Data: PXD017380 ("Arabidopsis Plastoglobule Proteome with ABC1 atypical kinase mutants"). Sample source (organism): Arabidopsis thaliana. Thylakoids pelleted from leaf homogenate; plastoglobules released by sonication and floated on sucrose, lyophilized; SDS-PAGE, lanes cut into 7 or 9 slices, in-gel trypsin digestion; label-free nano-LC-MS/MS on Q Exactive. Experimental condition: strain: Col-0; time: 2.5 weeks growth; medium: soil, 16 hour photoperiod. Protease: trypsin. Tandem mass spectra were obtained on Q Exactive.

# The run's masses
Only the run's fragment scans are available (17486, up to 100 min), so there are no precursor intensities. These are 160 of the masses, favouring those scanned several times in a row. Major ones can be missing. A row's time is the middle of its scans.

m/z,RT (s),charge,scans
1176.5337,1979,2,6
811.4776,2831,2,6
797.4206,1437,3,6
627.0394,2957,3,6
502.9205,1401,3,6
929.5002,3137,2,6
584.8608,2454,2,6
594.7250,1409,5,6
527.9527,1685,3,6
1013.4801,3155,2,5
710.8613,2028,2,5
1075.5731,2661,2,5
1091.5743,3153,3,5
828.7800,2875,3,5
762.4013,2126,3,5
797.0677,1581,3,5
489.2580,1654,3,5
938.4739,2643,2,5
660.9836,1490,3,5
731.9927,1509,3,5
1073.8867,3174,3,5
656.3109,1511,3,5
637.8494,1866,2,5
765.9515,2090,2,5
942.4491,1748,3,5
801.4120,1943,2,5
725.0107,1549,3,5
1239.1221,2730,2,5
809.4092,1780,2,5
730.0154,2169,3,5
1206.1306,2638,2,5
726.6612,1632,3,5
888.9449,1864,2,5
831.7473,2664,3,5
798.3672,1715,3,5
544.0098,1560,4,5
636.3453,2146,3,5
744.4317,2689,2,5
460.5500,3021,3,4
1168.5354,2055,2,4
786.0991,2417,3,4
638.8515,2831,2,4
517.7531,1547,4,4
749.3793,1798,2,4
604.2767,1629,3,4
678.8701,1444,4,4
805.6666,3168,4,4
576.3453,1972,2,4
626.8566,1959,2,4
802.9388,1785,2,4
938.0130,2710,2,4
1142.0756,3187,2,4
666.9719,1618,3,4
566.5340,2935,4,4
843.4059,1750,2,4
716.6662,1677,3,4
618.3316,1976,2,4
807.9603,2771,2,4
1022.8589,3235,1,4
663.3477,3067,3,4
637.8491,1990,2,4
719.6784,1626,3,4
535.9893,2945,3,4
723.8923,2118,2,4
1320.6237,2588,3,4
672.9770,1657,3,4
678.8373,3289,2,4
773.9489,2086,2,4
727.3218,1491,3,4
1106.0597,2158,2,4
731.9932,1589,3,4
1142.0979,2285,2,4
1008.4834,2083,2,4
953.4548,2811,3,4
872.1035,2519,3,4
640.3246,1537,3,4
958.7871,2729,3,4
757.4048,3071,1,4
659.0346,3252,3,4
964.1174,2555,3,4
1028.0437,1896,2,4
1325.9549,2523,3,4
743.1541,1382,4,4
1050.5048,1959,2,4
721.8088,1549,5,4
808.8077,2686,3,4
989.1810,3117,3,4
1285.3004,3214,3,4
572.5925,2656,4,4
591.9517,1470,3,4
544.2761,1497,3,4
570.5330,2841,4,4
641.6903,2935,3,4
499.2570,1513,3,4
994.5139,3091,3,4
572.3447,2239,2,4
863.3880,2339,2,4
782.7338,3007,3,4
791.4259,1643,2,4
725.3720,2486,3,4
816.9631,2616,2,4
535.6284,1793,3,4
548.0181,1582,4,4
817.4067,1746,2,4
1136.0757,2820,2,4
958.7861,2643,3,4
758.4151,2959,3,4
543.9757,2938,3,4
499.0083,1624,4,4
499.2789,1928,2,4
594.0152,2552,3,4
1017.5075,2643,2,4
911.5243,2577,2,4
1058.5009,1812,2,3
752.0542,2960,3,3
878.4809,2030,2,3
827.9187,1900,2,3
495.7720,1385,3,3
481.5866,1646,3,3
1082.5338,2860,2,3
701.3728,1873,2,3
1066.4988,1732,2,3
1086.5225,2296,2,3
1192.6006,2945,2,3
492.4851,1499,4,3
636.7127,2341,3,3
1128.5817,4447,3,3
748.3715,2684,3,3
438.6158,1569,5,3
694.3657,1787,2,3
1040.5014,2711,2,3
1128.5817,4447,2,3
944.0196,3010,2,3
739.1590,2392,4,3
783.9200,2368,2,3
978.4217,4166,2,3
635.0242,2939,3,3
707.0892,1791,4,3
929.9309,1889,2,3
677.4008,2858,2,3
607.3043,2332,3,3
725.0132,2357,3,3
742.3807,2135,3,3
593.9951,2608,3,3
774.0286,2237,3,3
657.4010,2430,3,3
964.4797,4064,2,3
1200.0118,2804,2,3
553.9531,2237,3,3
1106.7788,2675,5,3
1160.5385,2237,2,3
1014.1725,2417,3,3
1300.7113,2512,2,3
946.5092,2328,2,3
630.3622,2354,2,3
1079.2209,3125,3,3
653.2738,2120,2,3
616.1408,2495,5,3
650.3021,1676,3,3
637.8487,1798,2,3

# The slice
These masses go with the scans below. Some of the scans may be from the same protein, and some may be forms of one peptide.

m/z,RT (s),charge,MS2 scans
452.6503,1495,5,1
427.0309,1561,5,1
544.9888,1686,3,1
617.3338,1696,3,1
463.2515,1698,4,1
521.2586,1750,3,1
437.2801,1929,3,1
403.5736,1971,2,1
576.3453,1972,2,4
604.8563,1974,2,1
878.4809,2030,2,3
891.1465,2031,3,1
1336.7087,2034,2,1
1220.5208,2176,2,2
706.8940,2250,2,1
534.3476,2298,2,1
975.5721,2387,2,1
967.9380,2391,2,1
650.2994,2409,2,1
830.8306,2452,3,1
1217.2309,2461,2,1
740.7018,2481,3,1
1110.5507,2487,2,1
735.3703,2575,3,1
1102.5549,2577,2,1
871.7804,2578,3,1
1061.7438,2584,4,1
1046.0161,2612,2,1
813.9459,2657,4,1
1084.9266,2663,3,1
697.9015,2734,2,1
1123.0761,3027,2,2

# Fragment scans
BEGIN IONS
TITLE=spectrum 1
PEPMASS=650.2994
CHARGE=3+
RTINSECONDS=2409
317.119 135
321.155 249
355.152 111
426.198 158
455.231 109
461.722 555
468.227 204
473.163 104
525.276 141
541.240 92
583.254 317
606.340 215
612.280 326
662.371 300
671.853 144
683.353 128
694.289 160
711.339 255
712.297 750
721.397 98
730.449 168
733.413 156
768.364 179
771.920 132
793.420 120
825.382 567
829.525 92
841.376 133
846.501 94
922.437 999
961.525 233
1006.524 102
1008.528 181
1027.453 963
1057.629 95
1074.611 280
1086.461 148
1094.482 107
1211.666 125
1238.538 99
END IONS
Interpretation: WPGAEAVGSGDPLEDFC(+71.04)K - 75% / anything else - 25%
Ion assignments: y7 at 922.437, b11 at 1027.453, y5 at 712.297, y6 at 825.382, y7^2+ at 461.722, b6 at 612.280, y4 at 583.254, b7 at 711.339, y2 at 321.155, y3 at 468.227, b8 at 768.364, y5-H2O at 694.289, int PGAEA at 426.198, a7 at 683.353, y9 at 1094.482, y11 at 1238.538, b5 at 541.240

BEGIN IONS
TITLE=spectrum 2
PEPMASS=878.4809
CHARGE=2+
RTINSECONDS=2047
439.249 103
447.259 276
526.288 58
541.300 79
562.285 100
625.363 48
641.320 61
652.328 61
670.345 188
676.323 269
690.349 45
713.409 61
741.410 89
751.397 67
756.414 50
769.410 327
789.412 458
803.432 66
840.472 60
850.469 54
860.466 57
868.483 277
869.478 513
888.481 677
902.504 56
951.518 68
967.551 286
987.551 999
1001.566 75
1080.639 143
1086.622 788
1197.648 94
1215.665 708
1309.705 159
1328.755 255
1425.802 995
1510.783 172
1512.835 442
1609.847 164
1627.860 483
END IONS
Interpretation: KDSPLEVVVLNDSGGVK - 99%
Ion assignments: y10 at 987.551, y14 at 1425.802, y11 at 1086.622, y12 at 1215.665, y9 at 888.481, parent-H2O^2+ at 869.478, y16 at 1627.860, y8 at 789.412, y15 at 1512.835, b7 at 769.410, b9 at 967.551, b8 at 868.483, y5 at 447.259, y7 at 676.323, y13 at 1328.755, b6 at 670.345, b15 at 1510.783, b16 at 1609.847, b12 at 1309.705, b10 at 1080.639, y6 at 562.285, y12-H2O at 1197.648, b5 at 541.300, b7-H2O at 751.397, b6-H2O at 652.328, y14^2+ at 713.409, b8-H2O at 850.469

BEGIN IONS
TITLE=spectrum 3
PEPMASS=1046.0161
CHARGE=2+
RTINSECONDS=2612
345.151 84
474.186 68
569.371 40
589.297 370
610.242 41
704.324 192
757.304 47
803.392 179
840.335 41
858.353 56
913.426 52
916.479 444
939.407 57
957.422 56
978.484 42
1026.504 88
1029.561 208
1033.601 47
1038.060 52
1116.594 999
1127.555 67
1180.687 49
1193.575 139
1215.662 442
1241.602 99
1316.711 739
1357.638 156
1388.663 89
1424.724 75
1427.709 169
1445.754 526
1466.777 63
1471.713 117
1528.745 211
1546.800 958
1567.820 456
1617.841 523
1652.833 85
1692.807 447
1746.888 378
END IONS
Interpretation: TNEEATETVSILVDGLEDR - 99%
Ion assignments: y10 at 1116.594, y14 at 1546.800, y12 at 1316.711, y13 at 1445.754, y15 at 1617.841, y8 at 916.479, y11 at 1215.662, y16 at 1746.888, y5 at 589.297, y9 at 1029.561, y6 at 704.324, y7 at 803.392, b4 at 474.186, b9-H2O at 957.422, b8-H2O at 858.353, b7-H2O at 757.304

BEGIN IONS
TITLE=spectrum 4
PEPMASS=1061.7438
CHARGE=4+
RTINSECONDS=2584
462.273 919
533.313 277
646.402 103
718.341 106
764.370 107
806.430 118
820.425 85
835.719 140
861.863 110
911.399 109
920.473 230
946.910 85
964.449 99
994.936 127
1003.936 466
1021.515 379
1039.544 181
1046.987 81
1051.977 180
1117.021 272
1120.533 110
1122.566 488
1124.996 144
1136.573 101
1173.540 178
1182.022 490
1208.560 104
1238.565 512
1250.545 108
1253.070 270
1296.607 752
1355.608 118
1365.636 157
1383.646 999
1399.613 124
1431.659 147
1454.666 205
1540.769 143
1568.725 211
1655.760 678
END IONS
Interpretation: GADIPTYVM(+15.99)GVNEQDYGHDVANIISNASC(+57.02)TTNC(+71.04)LAPFAK - 35% / anything else - 65%
Ion assignments: y12 at 1383.646, y4 at 462.273, y11 at 1296.607, y15 at 1655.760, b23^2+ at 1238.565, b22^2+ at 1182.022, y5 at 533.313, y14 at 1568.725, y13 at 1454.666, y12-H2O at 1365.636, b21^2+ at 1124.996, b11 at 1120.533, b7 at 718.341, y6 at 646.402, y10 at 1136.573, b9 at 964.449, y7 at 820.425

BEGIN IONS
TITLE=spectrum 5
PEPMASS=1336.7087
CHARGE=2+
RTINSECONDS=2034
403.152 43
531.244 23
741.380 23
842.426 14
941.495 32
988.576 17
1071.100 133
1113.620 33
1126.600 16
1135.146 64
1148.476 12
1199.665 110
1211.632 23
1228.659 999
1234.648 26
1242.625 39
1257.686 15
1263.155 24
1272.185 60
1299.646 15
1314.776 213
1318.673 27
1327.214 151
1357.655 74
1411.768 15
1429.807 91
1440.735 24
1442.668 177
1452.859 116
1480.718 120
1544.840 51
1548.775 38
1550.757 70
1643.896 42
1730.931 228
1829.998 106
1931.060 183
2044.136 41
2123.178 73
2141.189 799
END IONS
Interpretation: TGDEKPITVSVDDGIRPTTTLASLGK as its M+1 isotope - 90%
Ion assignments: y21 at 2141.189, y17 at 1730.931, y13 at 1314.776, y19 at 1931.060, parent-H2O^2+ at 1327.214, y21^2+ at 1071.100, y23^2+ at 1199.665, y18 at 1829.998, y14 at 1429.807, b13 at 1357.655, y21-H2O at 2123.178, y22^2+ at 1135.146, y15 at 1544.840, b4 at 403.152, y16 at 1643.896, y20 at 2044.136, b12 at 1242.625, b9 at 941.495, b24^2+ at 1234.648, b25^2+ at 1263.155, b7 at 741.380, b5 at 531.244, y10 at 988.576, b8 at 842.426

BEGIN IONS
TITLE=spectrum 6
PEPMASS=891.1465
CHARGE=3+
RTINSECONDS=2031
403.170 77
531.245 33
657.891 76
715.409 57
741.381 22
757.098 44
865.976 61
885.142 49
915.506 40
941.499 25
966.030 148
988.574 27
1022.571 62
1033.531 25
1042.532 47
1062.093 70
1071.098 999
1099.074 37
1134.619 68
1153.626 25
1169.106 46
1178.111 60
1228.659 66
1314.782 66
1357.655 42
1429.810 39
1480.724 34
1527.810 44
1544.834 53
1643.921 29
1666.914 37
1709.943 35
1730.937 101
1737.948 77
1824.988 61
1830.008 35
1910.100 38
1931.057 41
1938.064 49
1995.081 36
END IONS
Interpretation: TGDEKPITVSVDDGIRPTTTLASLGK - 99%
Ion assignments: y21^2+ at 1071.098, y19^2+ at 966.030, y17 at 1730.937, y13^2+ at 657.891, y21-H2O^2+ at 1062.093, y13 at 1314.782, y20^2+ at 1022.571, y17^2+ at 865.976, b23^2+ at 1178.111, y14^2+ at 715.409, y15 at 1544.834, parent-H2O^3+ at 885.142, b20^2+ at 1042.532, b23-H2O^2+ at 1169.106, y15-NH3 at 1527.810, b13 at 1357.655, y19 at 1931.057, y18^2+ at 915.506, y14 at 1429.810, b21^2+ at 1099.074, y18 at 1830.008, b5 at 531.245, y10 at 988.574, b20-H2O^2+ at 1033.531, b9 at 941.499, b7 at 741.381

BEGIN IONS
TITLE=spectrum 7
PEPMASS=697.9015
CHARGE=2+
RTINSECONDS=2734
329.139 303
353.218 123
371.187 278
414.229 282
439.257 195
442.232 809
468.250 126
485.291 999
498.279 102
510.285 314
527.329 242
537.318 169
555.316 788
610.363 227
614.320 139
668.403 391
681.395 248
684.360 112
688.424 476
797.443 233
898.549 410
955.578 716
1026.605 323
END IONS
Interpretation: no reliable match

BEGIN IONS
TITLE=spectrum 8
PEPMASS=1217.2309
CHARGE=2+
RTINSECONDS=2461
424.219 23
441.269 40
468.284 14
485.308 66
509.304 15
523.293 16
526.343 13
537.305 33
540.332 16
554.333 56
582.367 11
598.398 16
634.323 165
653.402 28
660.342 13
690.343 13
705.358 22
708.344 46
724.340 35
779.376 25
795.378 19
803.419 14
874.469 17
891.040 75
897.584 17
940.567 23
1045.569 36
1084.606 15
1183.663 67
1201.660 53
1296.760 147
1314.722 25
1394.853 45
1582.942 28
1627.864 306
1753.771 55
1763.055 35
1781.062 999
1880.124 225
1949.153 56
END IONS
Interpretation: AAALNIVPTSTGAAKAVSLVLPQLK - 90%
Ion assignments: y18 at 1781.062, y19 at 1880.124, y18^2+ at 891.040, y4 at 485.308, b6 at 554.333, b21 at 1949.153, y14 at 1394.853, y18-H2O at 1763.055, b6-NH3 at 537.305, y16 at 1582.942, b7 at 653.402, b5-NH3 at 424.219, y19^2+ at 940.567, y8 at 897.584, y5 at 598.398, y4-NH3 at 468.284

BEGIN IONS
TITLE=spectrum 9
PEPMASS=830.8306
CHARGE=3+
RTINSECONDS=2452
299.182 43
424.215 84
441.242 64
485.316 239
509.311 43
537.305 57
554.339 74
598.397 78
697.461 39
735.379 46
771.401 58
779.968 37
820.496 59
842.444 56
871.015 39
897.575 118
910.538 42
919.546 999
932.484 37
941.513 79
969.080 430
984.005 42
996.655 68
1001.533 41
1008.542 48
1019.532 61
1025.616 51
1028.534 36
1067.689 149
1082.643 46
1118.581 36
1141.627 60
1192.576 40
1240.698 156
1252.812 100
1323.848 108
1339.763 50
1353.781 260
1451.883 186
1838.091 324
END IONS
Relative to scan 8, this peptide measures about 57.02 Da heavier. Recurring here: that scan's b6, y4, y5 and y8. Shifted by that mass, divided by the ion's charge: scan 8's y14 to 1451.883, y18 to 1838.091, y18^2+ to 919.546, y19^2+ to 969.080.
Interpretation: AAALNIVPTSTGAAK(+57.02)AVSLVLPQLK - 90%
Ion assignments: y18^2+ at 919.546, y19^2+ at 969.080, y18 at 1838.091, y4 at 485.316, y14 at 1451.883, y10 at 1067.689, y8 at 897.575, y12 at 1323.848, y11 at 1252.812, b5-NH3 at 424.215, y5 at 598.397, b6 at 554.339, y9 at 996.655, b5 at 441.242, y16^2+ at 820.496, b6-NH3 at 537.305, y20^2+ at 1025.616, y21^2+ at 1082.643, y18-H2O^2+ at 910.538, y17^2+ at 871.015, y6 at 697.461

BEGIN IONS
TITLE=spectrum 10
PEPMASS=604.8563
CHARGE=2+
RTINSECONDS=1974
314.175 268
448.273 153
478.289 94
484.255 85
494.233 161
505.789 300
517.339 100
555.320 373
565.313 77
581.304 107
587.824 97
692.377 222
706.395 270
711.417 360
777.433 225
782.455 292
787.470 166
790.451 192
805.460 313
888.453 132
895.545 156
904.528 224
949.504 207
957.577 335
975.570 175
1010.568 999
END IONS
Interpretation: VVDLAH(+57.02)LVASK - 90%
Ion assignments: y9 at 1010.568, y10^2+ at 555.320, y6 at 711.417, b7 at 805.460, y9^2+ at 505.789, y7 at 782.455, b3 at 314.175, b8 at 904.528, b6 at 692.377, b9 at 975.570, y8 at 895.545, y8^2+ at 448.273, y5 at 517.339

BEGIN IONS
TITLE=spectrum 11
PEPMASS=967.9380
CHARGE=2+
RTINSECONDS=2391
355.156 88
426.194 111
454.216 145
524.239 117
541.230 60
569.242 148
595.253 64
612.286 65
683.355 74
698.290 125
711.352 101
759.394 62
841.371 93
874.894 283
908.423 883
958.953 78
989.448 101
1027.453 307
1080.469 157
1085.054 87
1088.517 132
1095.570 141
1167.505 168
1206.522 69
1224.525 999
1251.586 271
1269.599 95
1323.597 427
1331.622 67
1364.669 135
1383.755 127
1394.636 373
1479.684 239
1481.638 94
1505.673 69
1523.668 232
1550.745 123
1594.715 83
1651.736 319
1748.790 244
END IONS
Interpretation: WPGAEAVGSGDPLEDFC(+57.02)K - 99%
Ion assignments: y11 at 1224.525, y7 at 908.423, y12 at 1323.597, y13 at 1394.636, y16 at 1651.736, b11 at 1027.453, y17^2+ at 874.894, y17 at 1748.790, y14 at 1523.668, y10 at 1167.505, y9 at 1080.469, y4 at 569.242, y3 at 454.216, y5 at 698.290, b7 at 711.352, y15 at 1594.715, a7 at 683.355, y11-H2O at 1206.522, y14-H2O at 1505.673, b6 at 612.286

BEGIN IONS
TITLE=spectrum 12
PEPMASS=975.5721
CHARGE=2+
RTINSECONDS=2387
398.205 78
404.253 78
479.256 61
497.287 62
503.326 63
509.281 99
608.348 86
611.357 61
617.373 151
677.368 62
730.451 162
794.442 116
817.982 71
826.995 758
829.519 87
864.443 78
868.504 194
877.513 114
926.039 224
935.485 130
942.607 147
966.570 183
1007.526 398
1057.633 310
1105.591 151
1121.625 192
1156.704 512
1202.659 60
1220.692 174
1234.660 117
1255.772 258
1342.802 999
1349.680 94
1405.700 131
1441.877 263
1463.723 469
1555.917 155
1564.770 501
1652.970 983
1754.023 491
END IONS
Interpretation: VPTPNVSVVDLVINVEKK - 99%
Ion assignments: y12 at 1342.802, y15 at 1652.970, y15^2+ at 826.995, y10 at 1156.704, y16 at 1754.023, y9 at 1057.633, y13 at 1441.877, y11 at 1255.772, y17^2+ at 926.039, y16-H2O^2+ at 868.504, b11 at 1121.625, parent-H2O^2+ at 966.570, b12 at 1220.692, y6 at 730.451, y14 at 1555.917, y5 at 617.373, y8 at 942.607, b8 at 794.442, y16^2+ at 877.513, b5 at 509.281, y7 at 829.519, b6 at 608.348, y3 at 404.253, int PNVS at 398.205, y15-H2O^2+ at 817.982, y4 at 503.326, b7-H2O at 677.368
Probably co-isolated: LTGITGGDQVAAAMGIYGPR, 2+, precursor 974.50. Ions: y8 at 864.443, y9 at 935.485, y11 at 1105.591, y14 at 1405.700

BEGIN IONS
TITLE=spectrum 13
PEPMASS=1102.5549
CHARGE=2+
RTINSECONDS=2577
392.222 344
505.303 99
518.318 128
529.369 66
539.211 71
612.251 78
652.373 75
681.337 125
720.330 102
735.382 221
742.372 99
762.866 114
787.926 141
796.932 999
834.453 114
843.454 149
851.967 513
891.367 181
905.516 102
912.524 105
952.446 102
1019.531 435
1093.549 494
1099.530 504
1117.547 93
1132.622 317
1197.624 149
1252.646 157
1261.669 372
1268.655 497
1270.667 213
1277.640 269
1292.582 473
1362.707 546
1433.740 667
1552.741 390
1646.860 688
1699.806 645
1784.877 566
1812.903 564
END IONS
Interpretation: MAFFDPSRPQDFLFISGTK - 90%
Ion assignments: y14^2+ at 796.932, b14 at 1699.806, b15 at 1812.903, parent-H2O^2+ at 1093.549, b11 at 1292.582, b13 at 1552.741, y4 at 392.222, y14-H2O^2+ at 787.926, int PSRPQD at 681.337, y8 at 912.524, b12^2+ at 720.330, b8 at 952.446, y5 at 505.303, b5 at 612.251, y6 at 652.373

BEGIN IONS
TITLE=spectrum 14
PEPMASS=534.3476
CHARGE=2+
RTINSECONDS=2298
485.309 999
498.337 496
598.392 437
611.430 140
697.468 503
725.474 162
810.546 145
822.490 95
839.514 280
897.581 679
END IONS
Against scan 8, the neutral mass is about 1365.77 Da lighter. Shared peaks include that scan's y4, y5 and y8.
Interpretation: AVSLVLPQLK - 99%
Ion assignments: y4 at 485.309, y8 at 897.581, y6 at 697.468, y5 at 598.392, y7 at 810.546

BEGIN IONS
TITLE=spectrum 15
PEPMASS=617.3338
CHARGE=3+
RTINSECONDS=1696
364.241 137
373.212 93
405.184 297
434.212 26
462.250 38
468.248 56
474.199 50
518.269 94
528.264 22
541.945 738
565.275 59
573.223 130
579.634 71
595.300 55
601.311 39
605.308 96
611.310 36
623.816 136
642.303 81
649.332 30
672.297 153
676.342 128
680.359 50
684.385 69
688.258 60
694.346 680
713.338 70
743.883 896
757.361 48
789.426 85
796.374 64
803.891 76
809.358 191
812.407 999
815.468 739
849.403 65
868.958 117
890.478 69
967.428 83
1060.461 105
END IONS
Interpretation: IIHVGERDDPTTVIER - 90%
Ion assignments: y14^2+ at 812.407, y13^2+ at 743.883, y7 at 815.468, y14^3+ at 541.945, y12^2+ at 694.346, b3 at 364.241, y15^2+ at 868.958, b9^2+ at 518.269, y14-NH3^2+ at 803.891, y10^2+ at 601.311
Probably co-isolated: QYQALGGGANTIAHGYTK, 3+, precursor 617.31. Ions: y4 at 468.248, y5 at 605.308, y6 at 676.342, y7 at 789.426, y8 at 890.478

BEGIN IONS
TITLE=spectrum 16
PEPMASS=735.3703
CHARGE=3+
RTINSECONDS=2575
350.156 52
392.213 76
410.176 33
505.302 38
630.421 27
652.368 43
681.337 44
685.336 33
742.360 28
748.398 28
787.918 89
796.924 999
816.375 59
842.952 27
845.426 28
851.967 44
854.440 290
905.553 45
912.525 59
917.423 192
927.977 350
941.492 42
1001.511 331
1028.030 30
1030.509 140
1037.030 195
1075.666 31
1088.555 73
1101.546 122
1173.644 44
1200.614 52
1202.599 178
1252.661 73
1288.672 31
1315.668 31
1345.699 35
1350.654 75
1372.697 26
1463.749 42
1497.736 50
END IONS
Same neutral mass as scan 13, in a different charge state and at about the same time. Recurring here: scan 13's y4, y5, y6, y8 and y14^2+.
Interpretation: MAFFDPSRPQDFLFISGTK - 99%
Ion assignments: y14^2+ at 796.924, y16^2+ at 927.977, y17^2+ at 1001.511, y15^2+ at 854.440, y18^2+ at 1037.030, y14-H2O^2+ at 787.918, y4 at 392.213, y11 at 1252.661, y8 at 912.525, b3 at 350.156, int PSRPQD at 681.337, y6 at 652.368, y5 at 505.302, int FFD at 410.176, y18-H2O^2+ at 1028.030, y15-H2O^2+ at 845.426, y13^2+ at 748.398

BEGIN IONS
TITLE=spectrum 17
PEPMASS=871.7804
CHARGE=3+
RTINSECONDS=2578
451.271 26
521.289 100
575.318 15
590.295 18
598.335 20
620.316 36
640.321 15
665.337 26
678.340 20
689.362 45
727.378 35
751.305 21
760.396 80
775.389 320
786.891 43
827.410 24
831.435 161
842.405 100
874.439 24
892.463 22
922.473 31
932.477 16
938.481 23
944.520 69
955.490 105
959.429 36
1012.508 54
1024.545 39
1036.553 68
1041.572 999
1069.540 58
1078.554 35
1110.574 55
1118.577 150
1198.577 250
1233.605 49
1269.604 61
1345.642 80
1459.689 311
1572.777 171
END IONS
Interpretation: HSLLFEDIGGEFNIPLAANAETVR - 90%
Ion assignments: y10 at 1041.572, b13 at 1459.689, b11 at 1198.577, b14 at 1572.777, y8 at 831.435, b8 at 955.490, b7 at 842.405, y10^2+ at 521.289, b12 at 1345.642, y7 at 760.396, y9 at 944.520, b10 at 1069.540, b9 at 1012.508, y6 at 689.362, b14^2+ at 786.891, y10-NH3 at 1024.545, b6 at 727.378, b4 at 451.271, b5 at 598.335, y5 at 575.318

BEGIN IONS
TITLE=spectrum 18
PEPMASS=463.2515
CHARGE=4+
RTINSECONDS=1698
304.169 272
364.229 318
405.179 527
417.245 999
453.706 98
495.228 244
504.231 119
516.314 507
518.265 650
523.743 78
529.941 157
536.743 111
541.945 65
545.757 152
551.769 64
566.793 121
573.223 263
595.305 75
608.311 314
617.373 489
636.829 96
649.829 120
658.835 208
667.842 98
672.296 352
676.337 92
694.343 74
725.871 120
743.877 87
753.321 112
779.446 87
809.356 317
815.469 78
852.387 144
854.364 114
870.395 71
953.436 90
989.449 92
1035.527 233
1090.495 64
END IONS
The same neutral mass as scan 15, at another charge and at about the same time. The peaks in common include scan 15's b9^2+, y7, y12^2+, y13^2+ and y14^3+.
Interpretation: IIHVGERDDPTTVIER - 99%
Ion assignments: y3 at 417.245, b9^2+ at 518.265, y4 at 516.314, y5 at 617.373, b3 at 364.229, b11-H2O^2+ at 608.311, b9 at 1035.527, b12-H2O^2+ at 658.835, b10^2+ at 566.793, b12^2+ at 667.842, y13^2+ at 743.877, y7 at 815.469, y12^2+ at 694.343, y14^3+ at 541.945

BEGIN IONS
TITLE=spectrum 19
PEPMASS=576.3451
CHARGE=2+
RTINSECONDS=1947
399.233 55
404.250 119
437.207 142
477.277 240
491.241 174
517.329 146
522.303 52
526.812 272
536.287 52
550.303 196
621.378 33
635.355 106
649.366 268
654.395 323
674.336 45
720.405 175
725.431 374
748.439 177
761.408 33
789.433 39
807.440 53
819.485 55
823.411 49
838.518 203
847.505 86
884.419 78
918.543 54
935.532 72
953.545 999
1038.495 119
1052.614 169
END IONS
Against scan 10, this peptide measures about 57.02 Da lighter. Moved by the same mass: that scan's b6 to 635.355, b7 to 748.439, b8 to 847.505, b9 to 918.543, y6 to 654.395.
Interpretation: VVDLAHLVASK - 99%
Ion assignments: y9 at 953.545, y7 at 725.431, y6 at 654.395, y10^2+ at 526.812, y9^2+ at 477.277, y8 at 838.518, b7 at 748.439, y10 at 1052.614, y4 at 404.250, b6 at 635.355, b8 at 847.505, y9-H2O at 935.532, b9 at 918.543

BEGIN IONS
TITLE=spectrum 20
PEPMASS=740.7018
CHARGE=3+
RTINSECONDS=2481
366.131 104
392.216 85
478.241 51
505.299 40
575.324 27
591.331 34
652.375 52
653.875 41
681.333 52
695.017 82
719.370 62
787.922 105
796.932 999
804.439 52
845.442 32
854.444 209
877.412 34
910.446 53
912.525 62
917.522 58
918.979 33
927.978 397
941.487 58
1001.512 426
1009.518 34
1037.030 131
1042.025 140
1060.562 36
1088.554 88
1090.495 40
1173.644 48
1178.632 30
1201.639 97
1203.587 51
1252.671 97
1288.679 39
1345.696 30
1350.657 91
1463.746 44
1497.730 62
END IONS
Against scan 13, this peptide measures about 15.99 Da heavier. Recurring here: scan 13's y4, y5, y6, y8 and y14^2+.
Interpretation: M(+15.99)AFFDPSRPQDFLFISGTK - 99%
Ion assignments: y14^2+ at 796.932, y17^2+ at 1001.512, y16^2+ at 927.978, y15^2+ at 854.444, y18^2+ at 1037.030, y14-H2O^2+ at 787.922, y11 at 1252.671, y4 at 392.216, parent-CH4SO^3+ at 719.370, y8 at 912.525, y6 at 652.375, int PSRPQD at 681.333, y5 at 505.299, y16-H2O^2+ at 918.979, y15-H2O^2+ at 845.442

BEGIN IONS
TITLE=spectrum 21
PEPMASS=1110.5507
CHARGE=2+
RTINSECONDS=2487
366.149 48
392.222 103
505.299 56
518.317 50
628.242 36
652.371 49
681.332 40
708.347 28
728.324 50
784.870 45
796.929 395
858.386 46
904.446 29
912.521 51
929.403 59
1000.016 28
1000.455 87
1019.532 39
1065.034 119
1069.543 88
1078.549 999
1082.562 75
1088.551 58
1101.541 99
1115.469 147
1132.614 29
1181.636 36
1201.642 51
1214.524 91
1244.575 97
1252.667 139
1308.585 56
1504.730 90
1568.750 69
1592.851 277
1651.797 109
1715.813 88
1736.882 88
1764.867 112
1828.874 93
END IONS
The same neutral mass as scan 20, at another charge and at about the same time. Recurring here: that scan's y5, y6, y8, y11 and y14^2+.
Interpretation: M(+15.99)AFFDPSRPQDFLFISGTK - 90%
Ion assignments: parent-CH4SO^2+ at 1078.549, y14^2+ at 796.929, y14 at 1592.851, y11 at 1252.667, b14-CH4SO at 1651.797, parent-H2O^2+ at 1101.541, b11-CH4SO at 1244.575, b15 at 1828.874, b13-CH4SO at 1504.730, b14 at 1715.813, b13 at 1568.750, y5 at 505.299, b11 at 1308.585, y8 at 912.521, b12^2+ at 728.324, y6 at 652.371, b3 at 366.149, b14^2+ at 858.386, b13^2+ at 784.870, int PSRPQD at 681.332, b5 at 628.242

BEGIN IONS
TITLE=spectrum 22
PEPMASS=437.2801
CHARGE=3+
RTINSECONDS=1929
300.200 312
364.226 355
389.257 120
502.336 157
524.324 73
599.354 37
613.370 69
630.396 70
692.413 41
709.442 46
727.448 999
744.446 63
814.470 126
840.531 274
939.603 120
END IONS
Against scan 14, the neutral mass is about 242.14 Da heavier. Moved by the same mass: scan 14's y4 to 727.448 (y6 here), y5 to 840.531 (y7 here), y6 to 939.603 (y8 here).
Interpretation: AVSLVLPQLK(+57.02)GK - 65% / AVSLVLPQLKGK(+57.02) - 5% / anything else - 30%
The doubt is over which residue is modified.
Ion assignments (top candidate): y6 at 727.448, y6^2+ at 364.226, y7 at 840.531, y4 at 502.336, y3 at 389.257, y8 at 939.603, int PQLK(+57.02) at 524.324, y5 at 630.396, y5-NH3 at 613.370

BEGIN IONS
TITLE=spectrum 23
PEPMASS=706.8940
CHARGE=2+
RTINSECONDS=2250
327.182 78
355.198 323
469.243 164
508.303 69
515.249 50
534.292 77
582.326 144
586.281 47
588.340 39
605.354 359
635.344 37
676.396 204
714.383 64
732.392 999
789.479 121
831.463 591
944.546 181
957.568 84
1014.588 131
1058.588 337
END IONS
Interpretation: (+27.99)-AAALNIVPTSTGAAK - 35% / anything else - 65%
Ion assignments: y8 at 732.392, y9 at 831.463, y11 at 1058.588, b4 at 355.198, y10 at 944.546, b5 at 469.243, b6 at 582.326, y6 at 534.292, y8-H2O at 714.383, int PTSTGA at 515.249, y7 at 635.344

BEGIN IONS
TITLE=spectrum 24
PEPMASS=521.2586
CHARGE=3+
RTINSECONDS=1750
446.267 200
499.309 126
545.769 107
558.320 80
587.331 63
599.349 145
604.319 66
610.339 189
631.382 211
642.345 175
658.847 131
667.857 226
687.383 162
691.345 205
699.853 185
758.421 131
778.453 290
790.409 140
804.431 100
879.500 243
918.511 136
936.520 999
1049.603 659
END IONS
Interpretation: YDSM(+15.99)LGTFK(+57.02)AEVK - 75% / anything else - 25%
Ion assignments: y8 at 936.520, y9 at 1049.603, y6 at 778.453, y7 at 879.500, y12-CH4SO^2+ at 667.857, y5 at 631.382, y12-NH3^2+ at 691.345, y4 at 446.267, y11-CH4SO^2+ at 610.339, y12^2+ at 699.853, y11^2+ at 642.345, y8-H2O at 918.511

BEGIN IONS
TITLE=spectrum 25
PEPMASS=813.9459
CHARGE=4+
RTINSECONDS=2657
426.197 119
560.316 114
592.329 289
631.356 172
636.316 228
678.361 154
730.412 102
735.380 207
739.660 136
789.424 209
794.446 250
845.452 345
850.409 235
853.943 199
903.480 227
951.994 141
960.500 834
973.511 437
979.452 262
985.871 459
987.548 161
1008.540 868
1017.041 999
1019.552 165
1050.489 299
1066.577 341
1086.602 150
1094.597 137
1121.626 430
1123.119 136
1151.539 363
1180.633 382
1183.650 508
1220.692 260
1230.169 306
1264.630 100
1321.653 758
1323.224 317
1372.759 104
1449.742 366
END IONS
Relative to scan 12, this peptide measures about 1302.62 Da heavier. The peaks in common include that scan's b8, b11 and b12.
Interpretation: VPTPNVSVVDLVINVEKKGLTAEDVNEAFR - 99%
Ion assignments: y18^2+ at 1017.041, b10 at 1008.540, y17^2+ at 960.500, y12 at 1321.653, y27^3+ at 985.871, b11 at 1121.626, y21^2+ at 1180.633, y13 at 1449.742, y10 at 1151.539, y19^2+ at 1066.577, y24^2+ at 1323.224, y22^2+ at 1230.169, y9 at 1050.489, y8 at 979.452, b12 at 1220.692, b8 at 794.446, y7 at 850.409, y5 at 636.316, y16^2+ at 903.480, y14^2+ at 789.424, y6 at 735.380, y15^2+ at 853.943, y28^3+ at 1019.552, y18^3+ at 678.361, y17-NH3^2+ at 951.994, y20^2+ at 1123.119, y27^4+ at 739.660, y25^2+ at 1372.759, y11 at 1264.630

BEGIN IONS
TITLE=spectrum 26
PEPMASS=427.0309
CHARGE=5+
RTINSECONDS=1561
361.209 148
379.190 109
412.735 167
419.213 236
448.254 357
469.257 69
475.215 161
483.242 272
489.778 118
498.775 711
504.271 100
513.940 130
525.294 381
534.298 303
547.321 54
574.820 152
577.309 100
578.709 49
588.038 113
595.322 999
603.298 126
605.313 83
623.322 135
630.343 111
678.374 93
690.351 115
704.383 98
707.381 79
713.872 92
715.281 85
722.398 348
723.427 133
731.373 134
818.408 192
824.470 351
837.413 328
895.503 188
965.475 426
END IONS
Interpretation: FSKPYVDQVATATKPHVDK - 99%
Ion assignments: y5 at 595.322, y9^2+ at 498.775, b8 at 965.475, y10-H2O^2+ at 525.294, y8^2+ at 448.254, y7 at 824.470, b6 at 722.398, b7 at 837.413, y10^2+ at 534.298, b8^2+ at 483.242, b7^2+ at 419.213, y8 at 895.503, y7^2+ at 412.735, y11-H2O^2+ at 574.820, y3 at 361.209, b5 at 623.322, y6 at 723.427, y9-H2O^2+ at 489.778, y5-H2O at 577.309, b6-H2O at 704.383, b5-H2O at 605.313

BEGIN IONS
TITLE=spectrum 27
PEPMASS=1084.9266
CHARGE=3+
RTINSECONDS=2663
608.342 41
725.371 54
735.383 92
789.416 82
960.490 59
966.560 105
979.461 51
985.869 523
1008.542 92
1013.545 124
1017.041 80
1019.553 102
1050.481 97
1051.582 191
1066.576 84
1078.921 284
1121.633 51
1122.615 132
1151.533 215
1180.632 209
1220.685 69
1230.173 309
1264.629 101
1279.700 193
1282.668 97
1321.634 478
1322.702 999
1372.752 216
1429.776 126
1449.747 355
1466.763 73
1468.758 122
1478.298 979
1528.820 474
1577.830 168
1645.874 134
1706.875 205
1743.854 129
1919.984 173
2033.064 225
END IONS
The same neutral mass as scan 25, in a different charge state and at about the same time. Shared peaks include scan 25's y17^2+, y18^2+, y19^2+, y21^2+, y22^2+, y25^2+, y27^3+ and y28^3+.
Interpretation: VPTPNVSVVDLVINVEKKGLTAEDVNEAFR - 99%
Ion assignments: y27^2+ at 1478.298, y27^3+ at 985.869, y12 at 1321.634, y28^2+ at 1528.820, y13 at 1449.747, y22^2+ at 1230.173, parent-H2O^3+ at 1078.921, y18 at 2033.064, y25^2+ at 1372.752, y10 at 1151.533, y21^2+ at 1180.632, y15 at 1706.875, y23^2+ at 1279.700, y17 at 1919.984, y14 at 1577.830, y26^2+ at 1429.776, b18^2+ at 966.560, y28^3+ at 1019.553, y11 at 1264.629, y9 at 1050.481, b10 at 1008.542, y6 at 735.383, y19^2+ at 1066.576, y14^2+ at 789.416, y18^2+ at 1017.041, b12 at 1220.685, y17^2+ at 960.490, y13^2+ at 725.371, y8 at 979.461, b11 at 1121.633, b6 at 608.342

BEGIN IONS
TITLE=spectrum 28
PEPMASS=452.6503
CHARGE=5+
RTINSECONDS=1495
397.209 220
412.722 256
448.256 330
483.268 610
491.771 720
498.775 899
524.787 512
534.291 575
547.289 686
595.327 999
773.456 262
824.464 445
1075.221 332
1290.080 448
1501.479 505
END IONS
Compared with scan 26, this peptide measures about 128.10 Da heavier. The peaks in common include scan 26's y5, y7, y8^2+, y9^2+ and y10^2+. Moved by the same mass, divided by the ion's charge: scan 26's b7^2+ to 483.268 (b8^2+ here), b8^2+ to 547.289 (b9^2+ here).
Interpretation: KFSKPYVDQVATATKPHVDK - 90%
Ion assignments: y5 at 595.327, y9^2+ at 498.775, b9^2+ at 547.289, b8^2+ at 483.268, y10^2+ at 534.291, y7 at 824.464, y8^2+ at 448.256

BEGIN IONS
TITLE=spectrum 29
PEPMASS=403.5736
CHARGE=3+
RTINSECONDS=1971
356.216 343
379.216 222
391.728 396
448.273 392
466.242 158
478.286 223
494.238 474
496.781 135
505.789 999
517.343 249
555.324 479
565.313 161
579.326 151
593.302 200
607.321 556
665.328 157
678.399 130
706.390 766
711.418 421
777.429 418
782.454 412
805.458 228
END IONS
Same neutral mass as scan 10, in a different charge state and at about the same time. Recurring here: scan 10's b7, y5, y6, y7, y8^2+, y9^2+ and y10^2+.
Interpretation: VVDLAH(+57.02)LVASK - 90%
Ion assignments: y9^2+ at 505.789, y10^2+ at 555.324, int DLAH(+57.02) at 494.238, y6 at 711.418, y7 at 782.454, y7^2+ at 391.728, y8^2+ at 448.273, y6^2+ at 356.216, y5 at 517.343, b7 at 805.458, y9-H2O^2+ at 496.781

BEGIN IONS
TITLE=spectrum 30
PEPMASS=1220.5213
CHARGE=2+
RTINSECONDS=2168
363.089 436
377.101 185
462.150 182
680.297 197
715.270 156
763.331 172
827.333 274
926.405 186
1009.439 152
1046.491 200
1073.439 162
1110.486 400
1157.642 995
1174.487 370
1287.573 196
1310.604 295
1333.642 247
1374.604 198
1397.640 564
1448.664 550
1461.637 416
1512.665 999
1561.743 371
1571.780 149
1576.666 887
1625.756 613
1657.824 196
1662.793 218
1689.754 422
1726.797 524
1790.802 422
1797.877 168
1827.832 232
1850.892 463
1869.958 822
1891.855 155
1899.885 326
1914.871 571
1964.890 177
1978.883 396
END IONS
Interpretation: C(+57.02)SDVSTTIDSSLTMVM(+31.99)GDDM(+15.99)VK - 45% / C(+57.02)SDVSTTIDSSLTM(+31.99)VMGDDM(+15.99)VK - 40% / anything else - 15%
The doubt is over which residue is modified.
Ion assignments (top candidate): y14-CH4SO at 1512.665, y14 at 1576.666, y15-CH4SO at 1625.756, y18-CH4SO at 1914.871, y13-CH4SO at 1397.640, y16-CH4SO at 1726.797, y16 at 1790.802, y15 at 1689.754, y13 at 1461.637, y10-CH4SO at 1110.486, y18 at 1978.883, y10 at 1174.487, y12-CH4SO at 1310.604, y12 at 1374.604, y6 at 680.297, y11 at 1287.573, y9 at 1073.439, y17 at 1891.855, y9-CH4SO at 1009.439

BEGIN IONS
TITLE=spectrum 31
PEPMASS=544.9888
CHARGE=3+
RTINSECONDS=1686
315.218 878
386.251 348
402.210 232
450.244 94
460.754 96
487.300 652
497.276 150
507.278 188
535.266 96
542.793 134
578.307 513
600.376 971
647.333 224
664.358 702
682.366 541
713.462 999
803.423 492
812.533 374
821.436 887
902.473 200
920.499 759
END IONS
Interpretation: HIQAGASK(+27.99)VIITAPAK - 40% / anything else - 60%
Ion assignments: y7 at 713.462, y6 at 600.376, b8 at 821.436, b9 at 920.499, y5 at 487.300, b6 at 578.307, b8-H2O at 803.423, y8 at 812.533, b8-H2O^2+ at 402.210, b7-H2O at 647.333, b5 at 507.278, b9^2+ at 460.754, b4 at 450.244

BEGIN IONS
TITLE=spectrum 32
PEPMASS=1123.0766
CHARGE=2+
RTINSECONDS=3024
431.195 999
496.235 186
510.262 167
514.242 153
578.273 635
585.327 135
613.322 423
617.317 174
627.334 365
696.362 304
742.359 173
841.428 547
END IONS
Interpretation: VLEDGVLDPETTVVSIFPSPM - 90%
Ion assignments: y4 at 431.195, y5 at 578.273, b8 at 841.428, b6 at 613.322, int PETTVV at 627.334, b5-H2O at 496.235, b5 at 514.242, a6 at 585.327

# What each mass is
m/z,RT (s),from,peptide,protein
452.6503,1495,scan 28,KFSKPYVDQVATATKPHVDK,Uncharacterized protein (A0A5S9X107)
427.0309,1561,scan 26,FSKPYVDQVATATKPHVDK,Uncharacterized protein (A0A5S9X107)
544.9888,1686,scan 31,HIQAGASK(+27.99)VIITAPAK (only a guess),"GAPB, if the peptide is right"
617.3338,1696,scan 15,IIHVGERDDPTTVIER,PTAC6
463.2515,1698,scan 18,IIHVGERDDPTTVIER,PTAC6
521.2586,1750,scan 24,YDSM(+15.99)LGTFK(+57.02)AEVK (uncertain),"GAPB, if the peptide is right"
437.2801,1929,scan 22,AVSLVLPQLK(+57.02)GK (uncertain),"GAPB, if the peptide is right"
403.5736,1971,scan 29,VVDLAH(+57.02)LVASK,GAPB
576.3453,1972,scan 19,VVDLAHLVASK,GAPB
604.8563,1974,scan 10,VVDLAH(+57.02)LVASK,GAPB
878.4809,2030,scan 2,KDSPLEVVVLNDSGGVK,GAPB
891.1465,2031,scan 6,TGDEKPITVSVDDGIRPTTTLASLGK,PED1
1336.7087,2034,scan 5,TGDEKPITVSVDDGIRPTTTLASLGK as its M+1 isotope,PED1
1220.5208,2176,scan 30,C(+57.02)SDVSTTIDSSLTMVM(+31.99)GDDM(+15.99)VK (site uncertain),GAPB
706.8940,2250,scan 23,(+27.99)-AAALNIVPTSTGAAK (only a guess),"GAPB (or a close relative), if the peptide is right"
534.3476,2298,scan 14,AVSLVLPQLK,GAPB
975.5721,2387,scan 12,VPTPNVSVVDLVINVEKK,GAPB
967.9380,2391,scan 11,WPGAEAVGSGDPLEDFC(+57.02)K,GAPB
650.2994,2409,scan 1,WPGAEAVGSGDPLEDFC(+71.04)K (uncertain),"GAPB, if the peptide is right"
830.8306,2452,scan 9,AAALNIVPTSTGAAK(+57.02)AVSLVLPQLK,GAPB
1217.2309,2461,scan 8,AAALNIVPTSTGAAKAVSLVLPQLK,GAPB
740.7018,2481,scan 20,M(+15.99)AFFDPSRPQDFLFISGTK,APS1
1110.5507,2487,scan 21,M(+15.99)AFFDPSRPQDFLFISGTK,APS1
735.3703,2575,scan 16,MAFFDPSRPQDFLFISGTK,APS1
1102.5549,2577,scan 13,MAFFDPSRPQDFLFISGTK,APS1
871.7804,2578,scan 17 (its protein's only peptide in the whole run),HSLLFEDIGGEFNIPLAANAETVR,Putative LEA protein (Q8LAW4) (rests on one peptide)
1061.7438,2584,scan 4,GADIPTYVM(+15.99)GVNEQDYGHDVANIISNASC(+57.02)TTNC(+71.04)LAPFAK (only a guess),"GAPB, if the peptide is right"
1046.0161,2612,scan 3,TNEEATETVSILVDGLEDR,At3g28270
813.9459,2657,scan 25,VPTPNVSVVDLVINVEKKGLTAEDVNEAFR,GAPB
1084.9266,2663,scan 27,VPTPNVSVVDLVINVEKKGLTAEDVNEAFR,GAPB
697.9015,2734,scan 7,unknown,-
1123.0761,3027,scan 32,VLEDGVLDPETTVVSIFPSPM,APS1 (or a close relative)

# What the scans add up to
- Scans 2, 8, 9, 10, 11, 12, 14, 19, 25, 27, 29 and 30: 8 peptides of Glyceraldehyde-3-phosphate dehydrogenase GAPB, chloroplastic (GAPB, P25857). These scans cover residues 104-120, 283-307, 317-346, 371-392 and 407-435 of its 447 residues. Scans 1, 4, 22, 23, 24 and 31 may belong here too.
- Scans 13, 16, 20, 21 and 32: 2 peptides of ATP sulfurylase 1, chloroplastic (APS1, Q9LIK9). These scans cover residues 303-323 and 400-418 of its 463 residues. 1 of the peptides could also come from a close relative.
- Scans 26 and 28: 2 peptides of Uncharacterized protein (C24_LOCUS8676, A0A5S9X107). These scans cover residues 319-338 of its 458 residues.